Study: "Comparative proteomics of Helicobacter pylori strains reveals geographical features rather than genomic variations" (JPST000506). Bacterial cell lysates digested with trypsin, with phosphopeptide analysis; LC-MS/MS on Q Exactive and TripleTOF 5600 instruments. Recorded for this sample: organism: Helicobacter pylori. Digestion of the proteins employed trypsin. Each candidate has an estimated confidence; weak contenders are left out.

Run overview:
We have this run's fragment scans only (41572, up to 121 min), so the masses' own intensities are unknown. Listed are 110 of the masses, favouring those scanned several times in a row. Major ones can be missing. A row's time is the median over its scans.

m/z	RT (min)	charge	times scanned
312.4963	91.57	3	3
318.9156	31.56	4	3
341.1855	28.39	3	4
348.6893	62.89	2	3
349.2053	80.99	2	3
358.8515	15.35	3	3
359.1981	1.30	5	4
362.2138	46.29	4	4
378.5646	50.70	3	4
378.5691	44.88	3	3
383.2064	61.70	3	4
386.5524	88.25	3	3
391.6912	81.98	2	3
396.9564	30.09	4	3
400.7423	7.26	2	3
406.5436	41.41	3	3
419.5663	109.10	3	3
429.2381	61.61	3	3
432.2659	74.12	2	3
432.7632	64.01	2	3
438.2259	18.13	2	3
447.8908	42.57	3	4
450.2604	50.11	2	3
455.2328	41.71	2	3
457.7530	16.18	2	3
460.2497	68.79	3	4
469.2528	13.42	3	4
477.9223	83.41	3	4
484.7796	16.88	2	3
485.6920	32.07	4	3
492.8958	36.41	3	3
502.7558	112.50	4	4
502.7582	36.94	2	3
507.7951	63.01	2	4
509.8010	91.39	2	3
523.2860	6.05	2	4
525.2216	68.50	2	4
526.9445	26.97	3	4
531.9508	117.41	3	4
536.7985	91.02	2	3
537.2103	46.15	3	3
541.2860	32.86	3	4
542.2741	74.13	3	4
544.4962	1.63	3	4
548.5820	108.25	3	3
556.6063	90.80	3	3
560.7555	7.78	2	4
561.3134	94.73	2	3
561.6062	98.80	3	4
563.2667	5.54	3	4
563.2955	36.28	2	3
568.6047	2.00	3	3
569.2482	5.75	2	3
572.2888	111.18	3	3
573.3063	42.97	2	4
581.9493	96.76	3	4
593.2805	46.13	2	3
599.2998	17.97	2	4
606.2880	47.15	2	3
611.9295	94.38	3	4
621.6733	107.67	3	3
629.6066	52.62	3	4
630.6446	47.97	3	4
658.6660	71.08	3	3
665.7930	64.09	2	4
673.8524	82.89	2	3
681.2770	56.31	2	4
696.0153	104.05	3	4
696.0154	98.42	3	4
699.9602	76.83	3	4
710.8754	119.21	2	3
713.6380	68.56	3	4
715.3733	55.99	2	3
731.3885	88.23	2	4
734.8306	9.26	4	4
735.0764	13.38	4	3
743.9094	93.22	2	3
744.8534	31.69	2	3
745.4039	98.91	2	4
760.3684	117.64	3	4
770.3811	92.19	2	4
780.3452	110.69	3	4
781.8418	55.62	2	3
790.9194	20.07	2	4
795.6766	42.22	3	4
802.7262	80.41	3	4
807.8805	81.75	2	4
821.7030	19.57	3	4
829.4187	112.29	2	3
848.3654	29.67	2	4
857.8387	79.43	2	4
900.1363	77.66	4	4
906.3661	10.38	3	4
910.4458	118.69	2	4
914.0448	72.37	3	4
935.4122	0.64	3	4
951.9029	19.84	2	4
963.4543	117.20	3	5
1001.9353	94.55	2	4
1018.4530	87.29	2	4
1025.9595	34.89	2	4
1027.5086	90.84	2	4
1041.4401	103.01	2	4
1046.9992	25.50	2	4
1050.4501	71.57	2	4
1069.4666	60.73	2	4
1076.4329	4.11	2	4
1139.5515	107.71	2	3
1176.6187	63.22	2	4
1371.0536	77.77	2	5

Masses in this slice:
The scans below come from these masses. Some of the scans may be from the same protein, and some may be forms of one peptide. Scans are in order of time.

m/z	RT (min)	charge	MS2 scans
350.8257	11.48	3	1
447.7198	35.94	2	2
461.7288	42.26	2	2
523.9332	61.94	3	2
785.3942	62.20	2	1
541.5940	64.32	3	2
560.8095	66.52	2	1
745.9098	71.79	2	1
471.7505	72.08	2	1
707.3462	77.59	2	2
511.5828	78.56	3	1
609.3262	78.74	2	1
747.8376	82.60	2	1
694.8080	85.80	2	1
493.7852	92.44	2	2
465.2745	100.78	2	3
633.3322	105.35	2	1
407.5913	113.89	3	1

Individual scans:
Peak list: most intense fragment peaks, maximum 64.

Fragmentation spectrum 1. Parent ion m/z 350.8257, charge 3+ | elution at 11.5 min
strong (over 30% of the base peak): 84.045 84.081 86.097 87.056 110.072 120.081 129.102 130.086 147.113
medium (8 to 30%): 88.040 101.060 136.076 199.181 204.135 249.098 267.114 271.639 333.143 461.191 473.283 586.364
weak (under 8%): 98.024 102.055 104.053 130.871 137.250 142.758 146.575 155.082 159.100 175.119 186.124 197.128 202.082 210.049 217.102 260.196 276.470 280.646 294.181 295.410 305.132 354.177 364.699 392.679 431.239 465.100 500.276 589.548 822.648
Fragment assignments: immonium E-H2O (84.045) | immonium K-NH3 (84.081) | a1+ (87.056) | immonium D (88.040) | immonium E (102.055) | immonium H (110.072) | immonium F (120.081) | y1-H2O+ (129.102) | y1-NH3+ (130.086) | y1+ (147.113) | a2+ (202.082) | y4-H2O++ (271.639) | y4++ (280.646) | y2+ (294.181) | y5++ (354.177) | y3+ (431.239)
Assignment: NDNFEHFK (99%)

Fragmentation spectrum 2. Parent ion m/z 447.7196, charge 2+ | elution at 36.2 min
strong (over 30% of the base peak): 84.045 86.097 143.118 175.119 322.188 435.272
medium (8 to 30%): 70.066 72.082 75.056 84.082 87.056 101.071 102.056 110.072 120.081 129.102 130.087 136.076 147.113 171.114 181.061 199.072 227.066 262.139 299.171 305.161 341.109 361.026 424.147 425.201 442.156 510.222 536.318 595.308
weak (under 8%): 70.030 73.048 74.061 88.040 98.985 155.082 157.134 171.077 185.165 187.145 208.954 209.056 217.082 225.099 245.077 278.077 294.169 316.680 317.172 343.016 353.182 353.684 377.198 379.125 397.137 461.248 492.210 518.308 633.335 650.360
Fragment assignments: immonium T (74.061) | immonium E-H2O (84.045) | immonium L/I (86.097) | immonium N (87.056) | immonium D (88.040) | a1+ (102.056) | immonium F (120.081) | y1+ (175.119) | a2+ (217.082) | b2-H2O+ (227.066) | b2+ (245.077) | y2-NH3+ (305.161) | y5-H2O++ (316.680) | y5-NH3++ (317.172) | y2+ (322.188) | b3-H2O+ (341.109) | y3+ (435.272) | b4-H2O+ (442.156) | y4-H2O+ (518.308) | y4+ (536.318) | y5-NH3+ (633.335) | y5+ (650.360)
Assignment: EDNTLFR (99%)

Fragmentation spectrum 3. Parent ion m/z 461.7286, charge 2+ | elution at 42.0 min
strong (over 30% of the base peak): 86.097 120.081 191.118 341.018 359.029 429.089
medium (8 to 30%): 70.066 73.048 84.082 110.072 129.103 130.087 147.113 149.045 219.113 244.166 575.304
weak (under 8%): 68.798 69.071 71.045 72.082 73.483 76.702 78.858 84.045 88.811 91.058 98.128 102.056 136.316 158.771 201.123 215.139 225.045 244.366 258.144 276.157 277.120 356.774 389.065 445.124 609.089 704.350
Fragment assignments: immonium E-H2O (84.045) | immonium K-NH3 (84.082) | immonium L/I (86.097) | immonium E (102.056) | immonium F (120.081) | y1-H2O+ (129.103) | y1-NH3+ (130.087) | y1+ (147.113) | a2+ (191.118) | b2+ (219.113) | y2-H2O+ (258.144) | y2+ (276.157) | FE internal (277.120) | y5+ (575.304) | y6+ (704.350)
Assignment: AFELGEEK (40%) / AFEIGEEK (20%)

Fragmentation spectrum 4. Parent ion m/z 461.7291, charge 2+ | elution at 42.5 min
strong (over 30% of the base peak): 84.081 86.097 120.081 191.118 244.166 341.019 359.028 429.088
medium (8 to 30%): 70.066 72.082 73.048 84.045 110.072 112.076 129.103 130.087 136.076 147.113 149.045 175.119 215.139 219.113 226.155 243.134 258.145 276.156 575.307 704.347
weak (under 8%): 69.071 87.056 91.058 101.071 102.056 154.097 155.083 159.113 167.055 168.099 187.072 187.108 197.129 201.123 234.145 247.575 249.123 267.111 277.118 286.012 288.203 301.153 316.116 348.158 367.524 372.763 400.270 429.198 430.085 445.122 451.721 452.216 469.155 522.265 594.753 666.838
Fragment assignments: immonium E-H2O (84.045) | immonium K-NH3 (84.081) | immonium L/I (86.097) | immonium E (102.056) | immonium F (120.081) | y1-H2O+ (129.103) | y1-NH3+ (130.087) | y1+ (147.113) | GE internal (187.072) | a2+ (191.118) | EL-CO internal (215.139) | b2+ (219.113) | EL internal (243.134) | FE-CO internal (249.123) | y2-H2O+ (258.145) | y2+ (276.156) | FE internal (277.118) | GEE internal (316.116) | b3+ (348.158) | ELGE internal (429.198) | y5+ (575.307) | y6+ (704.347)
Assignment: AFELGEEK (25%) / AFEIGEEK (15%)

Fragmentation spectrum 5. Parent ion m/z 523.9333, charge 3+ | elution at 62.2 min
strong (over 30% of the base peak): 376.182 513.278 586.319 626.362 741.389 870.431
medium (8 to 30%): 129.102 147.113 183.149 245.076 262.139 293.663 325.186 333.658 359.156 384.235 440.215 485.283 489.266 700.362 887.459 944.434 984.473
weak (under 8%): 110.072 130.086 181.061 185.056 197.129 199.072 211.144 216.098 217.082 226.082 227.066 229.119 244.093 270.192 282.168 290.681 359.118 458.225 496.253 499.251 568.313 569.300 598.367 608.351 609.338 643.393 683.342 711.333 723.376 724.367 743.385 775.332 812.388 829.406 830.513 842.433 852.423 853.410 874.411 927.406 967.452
Fragment assignments: y1-H2O+ (129.102) | y1-NH3+ (130.086) | y1+ (147.113) | PI-CO internal (183.149) | PI internal (211.144) | NE-CO internal (216.098) | DE-CO internal (217.082) | NE-H2O internal (226.082) | DE-H2O internal (227.066) | LD internal (229.119) | NE internal (244.093) | DE internal (245.076) | y2+ (262.139) | b2+ (270.192) | y5++ (293.663) | NPI internal (325.186) | DEN internal (359.118) | y3-NH3+ (359.156) | y3+ (376.182) | b3+ (384.235) | PIND internal (440.215) | a4+ (485.283) | y4+ (489.266) | b4-NH3+ (496.253) | b4+ (513.278) | y5-H2O+ (568.313) | y5+ (586.319) | a5+ (598.367) | b5-H2O+ (608.351) | b5-NH3+ (609.338) | b5+ (626.362) | y6-NH3+ (683.342) | y6+ (700.362) | b6-H2O+ (723.376) | b6-NH3+ (724.367) | b6+ (741.389) | y7+ (829.406) | a7+ (842.433) | b7-H2O+ (852.423) | b7-NH3+ (853.410) | b7+ (870.431) | y8-NH3+ (927.406) | y8+ (944.434) | b8-NH3+ (967.452) | b8+ (984.473)
Assignment: RLNELDENPINDK (99%)

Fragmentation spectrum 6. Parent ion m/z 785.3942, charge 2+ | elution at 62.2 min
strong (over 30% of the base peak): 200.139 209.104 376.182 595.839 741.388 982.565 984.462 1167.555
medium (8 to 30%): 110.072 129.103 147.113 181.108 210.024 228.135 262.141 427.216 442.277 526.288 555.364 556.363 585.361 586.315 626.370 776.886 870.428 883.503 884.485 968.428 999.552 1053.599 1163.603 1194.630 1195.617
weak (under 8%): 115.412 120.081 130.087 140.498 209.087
Same neutral mass as scan 5, at another charge and at about the same time. Shared peaks include scan 5's b5+, b6+, b7+, b8+, y1+, y2+, y3+ and y5+.
Fragment assignments: y1-H2O+ (129.103) | y1-NH3+ (130.087) | y1+ (147.113) | y2+ (262.141) | y3+ (376.182) | y5+ (586.315) | b5+ (626.370) | b6+ (741.388) | p-NH3++ (776.886) | b7+ (870.428) | b8+ (984.462) | b10+ (1194.630)
Assignment: RLNELDENPINDK (99%)

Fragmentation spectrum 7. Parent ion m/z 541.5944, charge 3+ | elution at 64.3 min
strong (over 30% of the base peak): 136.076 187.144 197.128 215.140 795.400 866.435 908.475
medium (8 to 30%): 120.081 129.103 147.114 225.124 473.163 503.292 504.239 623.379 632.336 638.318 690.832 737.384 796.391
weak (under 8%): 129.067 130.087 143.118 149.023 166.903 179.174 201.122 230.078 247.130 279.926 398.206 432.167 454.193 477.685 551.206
Fragment assignments: y1-H2O+ (129.103) | y1-NH3+ (130.087) | immonium Y (136.076) | y1+ (147.114) | a2+ (215.140) | b2-H2O+ (225.124) | y6++ (398.206) | b4-H2O+ (454.193) | DNNE internal (473.163) | y4+ (503.292) | y5+ (632.336) | y11++ (690.832) | y6+ (795.400) | y7+ (908.475)
Assignment: ELDNNELYEEARK (99%)

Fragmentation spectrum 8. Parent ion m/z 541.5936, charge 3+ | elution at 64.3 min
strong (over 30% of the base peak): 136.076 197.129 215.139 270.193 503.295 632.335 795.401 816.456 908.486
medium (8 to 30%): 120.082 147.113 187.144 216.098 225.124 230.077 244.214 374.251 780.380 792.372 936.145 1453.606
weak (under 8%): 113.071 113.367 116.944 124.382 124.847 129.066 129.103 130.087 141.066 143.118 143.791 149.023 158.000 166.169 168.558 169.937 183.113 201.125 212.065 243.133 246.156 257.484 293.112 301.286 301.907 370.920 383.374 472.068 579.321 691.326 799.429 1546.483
The same precursor as scan 7 and at about the same time. The peaks in common include that scan's y1+, y4+, y5+, y6+ and y7+.
Fragment assignments: y1-H2O+ (129.103) | y1-NH3+ (130.087) | immonium Y (136.076) | y1+ (147.113) | a2+ (215.139) | b2-H2O+ (225.124) | b2+ (243.133) | y3+ (374.251) | y4+ (503.295) | y5+ (632.335) | y6+ (795.401) | y7+ (908.486)
Assignment: ELDNNELYEEARK (99%)

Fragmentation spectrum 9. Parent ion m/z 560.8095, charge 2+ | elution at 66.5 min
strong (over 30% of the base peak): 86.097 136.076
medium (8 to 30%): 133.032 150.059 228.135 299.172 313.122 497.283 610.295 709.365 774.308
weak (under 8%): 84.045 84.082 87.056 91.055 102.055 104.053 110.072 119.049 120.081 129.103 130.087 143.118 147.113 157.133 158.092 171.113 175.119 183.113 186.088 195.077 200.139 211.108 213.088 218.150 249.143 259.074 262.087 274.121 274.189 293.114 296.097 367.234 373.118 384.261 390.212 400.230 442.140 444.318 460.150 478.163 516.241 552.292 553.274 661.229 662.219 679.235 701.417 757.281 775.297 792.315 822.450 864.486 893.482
Fragment assignments: immonium Q-NH3 (84.045) | immonium L/I (86.097) | immonium N (87.056) | immonium Y (136.076) | y1-NH3+ (158.092) | y1+ (175.119) | NA internal (186.088) | a2+ (200.139) | b2-NH3+ (211.108) | b2+ (228.135) | b3+ (299.172) | y3+ (390.212) | p-NH3++ (552.292) | y4+ (553.274) | y5+ (610.295) | y6+ (709.365) | y7+ (822.450) | y8+ (893.482)
Assignment: LNALVGYSQR (99%)

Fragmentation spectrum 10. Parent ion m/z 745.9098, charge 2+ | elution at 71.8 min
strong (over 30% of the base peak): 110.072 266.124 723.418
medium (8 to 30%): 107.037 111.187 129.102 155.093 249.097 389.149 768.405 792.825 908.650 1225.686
Fragment assignments: immonium H (110.072) | y1-H2O+ (129.102) | b2-NH3+ (249.097) | b2+ (266.124) | y6+ (723.418) | b6+ (768.405) | y10+ (1225.686)
Assignment: HQLFLEPQTIHK (60%)

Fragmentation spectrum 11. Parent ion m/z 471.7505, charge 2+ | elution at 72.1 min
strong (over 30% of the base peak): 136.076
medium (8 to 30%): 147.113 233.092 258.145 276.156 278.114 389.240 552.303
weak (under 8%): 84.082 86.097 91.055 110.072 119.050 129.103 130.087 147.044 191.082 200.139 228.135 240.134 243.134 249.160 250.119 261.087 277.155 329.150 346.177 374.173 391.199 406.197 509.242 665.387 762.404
Fragment assignments: immonium K-NH3 (84.082) | immonium L/I (86.097) | y1-H2O+ (129.103) | y1-NH3+ (130.087) | immonium Y (136.076) | y1+ (147.113) | NI-CO internal (200.139) | NI internal (228.135) | IE internal (243.134) | IY-CO internal (249.160) | a2+ (250.119) | y2-H2O+ (258.145) | b2-NH3+ (261.087) | y2+ (276.156) | IY internal (277.155) | b2+ (278.114) | b3-NH3+ (374.173) | y3+ (389.240) | b3+ (391.199) | YIE internal (406.197) | y4+ (552.303) | y5+ (665.387) | y6-NH3+ (762.404)
Assignment: YNIYIEK (99%)

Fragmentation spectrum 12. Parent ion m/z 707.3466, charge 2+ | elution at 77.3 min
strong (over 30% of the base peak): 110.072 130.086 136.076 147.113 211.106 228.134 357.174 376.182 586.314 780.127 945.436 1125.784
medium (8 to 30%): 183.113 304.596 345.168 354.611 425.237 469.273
Against scan 6, the neutral mass is about 156.10 Da lighter. The peaks in common include that scan's y1+, y3+ and y5+.
Fragment assignments: y1-NH3+ (130.086) | y1+ (147.113) | b2-NH3+ (211.106) | b2+ (228.134) | b3+ (357.174) | y3+ (376.182) | y5+ (586.314)
Assignment: LNELDENPINDK (90%)

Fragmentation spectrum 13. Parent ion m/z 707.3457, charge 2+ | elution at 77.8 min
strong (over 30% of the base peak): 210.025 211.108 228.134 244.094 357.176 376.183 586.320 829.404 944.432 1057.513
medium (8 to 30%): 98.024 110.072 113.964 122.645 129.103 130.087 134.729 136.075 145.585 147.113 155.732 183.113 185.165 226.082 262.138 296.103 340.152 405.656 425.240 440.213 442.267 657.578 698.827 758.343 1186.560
The same precursor as scan 12. The peaks in common include that scan's b2+, b3+, y1+, y3+ and y5+.
Fragment assignments: y1-H2O+ (129.103) | y1-NH3+ (130.087) | y1+ (147.113) | b2-NH3+ (211.108) | NE-H2O internal (226.082) | b2+ (228.134) | NE internal (244.094) | y2+ (262.138) | b3-NH3+ (340.152) | b3+ (357.176) | y3+ (376.183) | PIND internal (440.213) | y5+ (586.320) | p-NH3++ (698.827) | y7+ (829.404) | y8+ (944.432) | y9+ (1057.513) | y10+ (1186.560)
Assignment: LNELDENPINDK (99%)

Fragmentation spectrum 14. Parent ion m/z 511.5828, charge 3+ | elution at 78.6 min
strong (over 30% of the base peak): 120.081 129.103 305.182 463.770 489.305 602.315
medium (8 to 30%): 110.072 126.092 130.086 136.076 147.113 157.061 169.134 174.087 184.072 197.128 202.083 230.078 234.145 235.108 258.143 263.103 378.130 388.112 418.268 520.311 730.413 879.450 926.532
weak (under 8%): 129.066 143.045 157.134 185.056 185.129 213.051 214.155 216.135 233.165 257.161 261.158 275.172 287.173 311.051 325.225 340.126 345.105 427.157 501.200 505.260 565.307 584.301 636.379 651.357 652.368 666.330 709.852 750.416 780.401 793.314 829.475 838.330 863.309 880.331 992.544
Fragment assignments: immonium H (110.072) | immonium F (120.081) | y1-H2O+ (129.103) | y1-NH3+ (130.086) | y1+ (147.113) | AI-CO internal (157.134) | a2+ (174.087) | b2-H2O+ (184.072) | b2-NH3+ (185.056) | AI internal (185.129) | b2+ (202.083) | y2-H2O+ (216.135) | y2+ (234.145) | y3-H2O+ (287.173) | y3+ (305.182) | SDH internal (340.126) | y4+ (418.268) | SSDH internal (427.157) | y5+ (489.305) | y10++ (565.307) | y6+ (636.379) | y12++ (666.330) | y13++ (709.852) | y7+ (750.416) | y9+ (992.544)
Assignment: NSSDHLENFAIASK (99%)
Likely co-fragmented peptide: NDDFLPVKPTEQK/3 at m/z 510.93, with b2+ (230.078) | y2+ (275.172) | b3+ (345.105) | y4+ (505.260) | y5+ (602.315) | y6+ (730.413) | y7+ (829.475) | y8+ (926.532)

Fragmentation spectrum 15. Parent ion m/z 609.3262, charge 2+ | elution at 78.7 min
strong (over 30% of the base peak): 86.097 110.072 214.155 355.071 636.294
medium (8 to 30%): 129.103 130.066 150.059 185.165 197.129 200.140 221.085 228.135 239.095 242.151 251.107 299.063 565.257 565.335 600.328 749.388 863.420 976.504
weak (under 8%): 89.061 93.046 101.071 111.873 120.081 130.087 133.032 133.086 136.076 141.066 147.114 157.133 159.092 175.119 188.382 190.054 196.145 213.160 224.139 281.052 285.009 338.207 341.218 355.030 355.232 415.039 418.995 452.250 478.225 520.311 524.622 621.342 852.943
Fragment assignments: immonium L/I (86.097) | a1+ (101.071) | y1+ (175.119) | LN-CO internal (200.140) | a2+ (214.155) | b2-H2O+ (224.139) | LN internal (228.135) | b2+ (242.151) | b3-NH3+ (338.207) | LLN internal (341.218) | b3+ (355.232) | b4-NH3+ (452.250) | y4+ (478.225) | y5+ (565.257) | b5-NH3+ (565.335) | p-H2O++ (600.328) | y6+ (636.294) | y8+ (863.420) | y9+ (976.504)
Assignment: QLLNIASSSER (99%)

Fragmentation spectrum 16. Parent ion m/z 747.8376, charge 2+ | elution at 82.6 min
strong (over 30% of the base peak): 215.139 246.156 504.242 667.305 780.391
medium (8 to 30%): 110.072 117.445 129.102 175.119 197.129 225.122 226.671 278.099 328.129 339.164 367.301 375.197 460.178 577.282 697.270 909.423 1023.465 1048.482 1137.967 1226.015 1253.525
Compared with scan 8, the neutral mass is about 128.10 Da lighter. Shifted by that mass: that scan's y3+ to 246.156 (y2+ here), y4+ to 375.197 (y3+ here), y5+ to 504.242 (y4+ here), y6+ to 667.305 (y5+ here), y7+ to 780.391 (y6+ here).
Fragment assignments: y1+ (175.119) | a2+ (215.139) | b2-H2O+ (225.122) | y2+ (246.156) | y3+ (375.197) | y4+ (504.242) | y5+ (667.305) | y6+ (780.391) | y7+ (909.423) | y8+ (1023.465)
Assignment: ELDNNELYEEAR (99%)

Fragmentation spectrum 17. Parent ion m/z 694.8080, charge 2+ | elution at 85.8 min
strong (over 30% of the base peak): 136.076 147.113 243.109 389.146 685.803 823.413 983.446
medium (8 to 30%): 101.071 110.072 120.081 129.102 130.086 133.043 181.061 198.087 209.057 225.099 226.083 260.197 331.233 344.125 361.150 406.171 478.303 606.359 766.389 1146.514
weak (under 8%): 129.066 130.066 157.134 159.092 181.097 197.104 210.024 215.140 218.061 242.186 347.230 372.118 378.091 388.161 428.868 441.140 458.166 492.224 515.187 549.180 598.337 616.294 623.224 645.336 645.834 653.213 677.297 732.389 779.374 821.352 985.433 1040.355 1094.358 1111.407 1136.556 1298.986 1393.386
Fragment assignments: a1+ (101.071) | immonium F (120.081) | y1-H2O+ (129.102) | y1-NH3+ (130.086) | immonium C(cam) (133.043) | immonium Y (136.076) | y1+ (147.113) | C(cam)G internal (218.061) | b2-H2O+ (225.099) | b2-NH3+ (226.083) | y2-H2O+ (242.186) | b2+ (243.109) | y2+ (260.197) | y3+ (331.233) | C(cam)GC(cam) internal (378.091) | b3-H2O+ (388.161) | b3-NH3+ (389.146) | b3+ (406.171) | y4+ (478.303) | y8++ (492.224) | b4-NH3+ (549.180) | y5+ (606.359) | b5+ (623.224) | p-H2O++ (685.803) | y6+ (766.389) | y7+ (823.413) | y8+ (983.446) | b9-H2O+ (1111.407) | y9+ (1146.514)
Assignment: QNYC(cam)GC(cam)QFALK (99%)

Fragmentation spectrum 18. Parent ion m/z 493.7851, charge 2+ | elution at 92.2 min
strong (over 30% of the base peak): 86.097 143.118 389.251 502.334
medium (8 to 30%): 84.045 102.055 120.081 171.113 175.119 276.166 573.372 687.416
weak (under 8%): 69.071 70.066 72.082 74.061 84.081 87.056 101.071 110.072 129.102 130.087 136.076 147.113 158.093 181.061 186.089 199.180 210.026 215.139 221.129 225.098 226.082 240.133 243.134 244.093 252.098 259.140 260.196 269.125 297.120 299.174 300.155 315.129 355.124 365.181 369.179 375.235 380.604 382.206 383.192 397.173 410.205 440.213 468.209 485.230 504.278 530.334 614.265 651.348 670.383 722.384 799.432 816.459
Fragment assignments: immonium T (74.061) | immonium E-H2O (84.045) | immonium L/I (86.097) | immonium N (87.056) | immonium E (102.055) | a2+ (143.118) | y1-NH3+ (158.093) | b2+ (171.113) | y1+ (175.119) | NA internal (186.089) | IT internal (215.139) | EN-H2O internal (226.082) | LE internal (243.134) | EN internal (244.093) | y2-NH3+ (259.140) | y2+ (276.166) | ENA-H2O internal (297.120) | NAL internal (299.174) | b3+ (300.155) | ENA internal (315.129) | y3+ (389.251) | b4-NH3+ (397.173) | b5-NH3+ (468.209) | b5+ (485.230) | y4+ (502.334) | y5+ (573.372) | y6-NH3+ (670.383) | y6+ (687.416) | y7-NH3+ (799.432) | y7+ (816.459)
Assignment: GLENALITR (99%)

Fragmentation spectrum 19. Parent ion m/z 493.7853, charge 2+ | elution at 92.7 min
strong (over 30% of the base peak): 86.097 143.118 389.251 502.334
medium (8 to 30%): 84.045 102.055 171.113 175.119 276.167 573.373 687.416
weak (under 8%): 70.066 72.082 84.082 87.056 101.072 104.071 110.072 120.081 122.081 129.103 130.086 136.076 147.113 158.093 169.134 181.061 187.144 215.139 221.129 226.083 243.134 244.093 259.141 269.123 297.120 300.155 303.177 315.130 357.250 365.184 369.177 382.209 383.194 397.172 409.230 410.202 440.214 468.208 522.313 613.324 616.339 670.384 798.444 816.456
Same precursor as scan 18. Recurring here: scan 18's b3+, y1+, y2+, y3+, y4+, y5+, y6+ and y7+.
Fragment assignments: immonium E-H2O (84.045) | immonium L/I (86.097) | immonium N (87.056) | immonium E (102.055) | a2+ (143.118) | y1-NH3+ (158.093) | b2+ (171.113) | y1+ (175.119) | IT-CO internal (187.144) | IT internal (215.139) | EN-H2O internal (226.083) | LE internal (243.134) | EN internal (244.093) | y2-NH3+ (259.141) | y2+ (276.167) | ENA-H2O internal (297.120) | b3+ (300.155) | ENA internal (315.130) | y3+ (389.251) | b4-NH3+ (397.172) | b5-NH3+ (468.208) | y4+ (502.334) | y5+ (573.373) | y6-NH3+ (670.384) | y6+ (687.416) | y7-H2O+ (798.444) | y7+ (816.456)
Assignment: GLENALITR (99%)

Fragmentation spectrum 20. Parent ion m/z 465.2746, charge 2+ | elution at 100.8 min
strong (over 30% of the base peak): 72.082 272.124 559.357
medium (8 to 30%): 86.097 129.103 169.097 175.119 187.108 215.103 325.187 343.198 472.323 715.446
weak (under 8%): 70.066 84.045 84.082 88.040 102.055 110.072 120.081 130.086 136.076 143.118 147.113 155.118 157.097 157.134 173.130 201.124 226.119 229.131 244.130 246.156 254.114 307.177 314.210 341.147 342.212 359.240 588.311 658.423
Fragment assignments: immonium V (72.082) | immonium L/I (86.097) | immonium D (88.040) | GV-CO internal (129.103) | GV internal (157.097) | SL-CO internal (173.130) | y1+ (175.119) | a2+ (187.108) | SL internal (201.124) | b2+ (215.103) | y2-NH3+ (229.131) | a3+ (244.130) | y2+ (246.156) | b3-H2O+ (254.114) | b3+ (272.124) | SLL internal (314.210) | y3-NH3+ (342.212) | y3+ (359.240) | y4+ (472.323) | y5+ (559.357) | y6+ (658.423) | y7+ (715.446)
Assignment: VDGVSLLAR (99%)

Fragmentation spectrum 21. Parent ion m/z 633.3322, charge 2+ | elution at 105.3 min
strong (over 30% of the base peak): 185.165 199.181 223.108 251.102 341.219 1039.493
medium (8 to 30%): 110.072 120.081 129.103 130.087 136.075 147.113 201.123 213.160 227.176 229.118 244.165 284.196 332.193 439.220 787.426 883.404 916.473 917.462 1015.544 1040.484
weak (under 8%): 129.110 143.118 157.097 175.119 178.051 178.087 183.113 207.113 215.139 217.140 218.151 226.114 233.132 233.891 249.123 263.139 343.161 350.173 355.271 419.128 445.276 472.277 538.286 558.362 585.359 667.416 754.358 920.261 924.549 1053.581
Fragment assignments: y1-H2O+ (129.103) | y1-NH3+ (130.087) | immonium Y (136.075) | y1+ (147.113) | a2+ (199.181) | b2+ (227.176) | b3+ (284.196) | y3+ (439.220) | y4+ (538.286) | y6+ (754.358) | y7+ (883.404) | y9+ (1039.493)
Assignment: ILGVESEVYEK (99%)

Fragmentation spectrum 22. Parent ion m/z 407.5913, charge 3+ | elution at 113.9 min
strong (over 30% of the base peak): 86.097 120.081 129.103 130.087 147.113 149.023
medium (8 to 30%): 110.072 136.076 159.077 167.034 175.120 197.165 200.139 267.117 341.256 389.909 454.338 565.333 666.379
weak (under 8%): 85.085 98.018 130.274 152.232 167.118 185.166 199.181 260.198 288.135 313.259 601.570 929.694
Fragment assignments: immonium L/I (86.097) | immonium F (120.081) | y1-H2O+ (129.103) | y1-NH3+ (130.087) | y1+ (147.113) | TG internal (159.077) | y2+ (260.198) | a3+ (313.259) | b3+ (341.256) | b4+ (454.338) | y5+ (565.333) | y6+ (666.379)
Assignment: KVIITTGTFLK (99%)

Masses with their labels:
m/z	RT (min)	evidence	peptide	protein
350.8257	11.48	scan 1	NDNFEHFK	queH
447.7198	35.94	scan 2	EDNTLFR	mnmG
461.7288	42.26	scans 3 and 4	AFELGEEK (only a guess)	queH, if the peptide is right
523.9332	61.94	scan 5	RLNELDENPINDK	mnmG
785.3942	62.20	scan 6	RLNELDENPINDK	mnmG
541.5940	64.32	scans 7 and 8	ELDNNELYEEARK	RNA polymerase factor sigma-54 (A0ABD7CC26)
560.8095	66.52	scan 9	LNALVGYSQR	a variant or close relative of queH
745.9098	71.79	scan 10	HQLFLEPQTIHK (uncertain)	mnmG, if the peptide is right
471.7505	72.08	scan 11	YNIYIEK	mnmG
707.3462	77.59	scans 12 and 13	LNELDENPINDK	mnmG
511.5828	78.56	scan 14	NSSDHLENFAIASK	RNA polymerase factor sigma-54 (A0ABD7CC26)
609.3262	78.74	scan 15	QLLNIASSSER	RNA polymerase factor sigma-54 (A0ABD7CC26)
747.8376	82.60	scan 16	ELDNNELYEEAR	RNA polymerase factor sigma-54 (A0ABD7CC26)
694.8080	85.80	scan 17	QNYC(cam)GC(cam)QFALK	queH
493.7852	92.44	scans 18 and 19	GLENALITR	mnmG
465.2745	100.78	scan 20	VDGVSLLAR	mnmG
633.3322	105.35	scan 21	ILGVESEVYEK	RNA polymerase factor sigma-54 (A0ABD7CC26)
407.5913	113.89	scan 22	KVIITTGTFLK	mnmG

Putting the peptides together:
- Scans 1, 9 and 17: 3 peptides of Epoxyqueuosine reductase QueH (queH, O24926) or of its close relatives. Scans 3 and 4 may belong here too.
- Scans 2, 5, 6, 11, 12, 13, 18, 19, 20 and 22: 7 peptides of tRNA uridine 5-carboxymethylaminomethyl modification enzyme MnmG (mnmG, A0A7K1NYV0). These scans cover residues 148-158, 327-335, 438-444, 491-512 and 544-550 of its 621 residues. Scan 10 may belong here too.
- Scans 7, 8, 14, 15, 16 and 21: 5 peptides of RNA polymerase factor sigma-54 (HGK51_03485, A0ABD7CC26). These scans cover residues 64-77, 124-134, 164-176 and 396-406 of its 414 residues.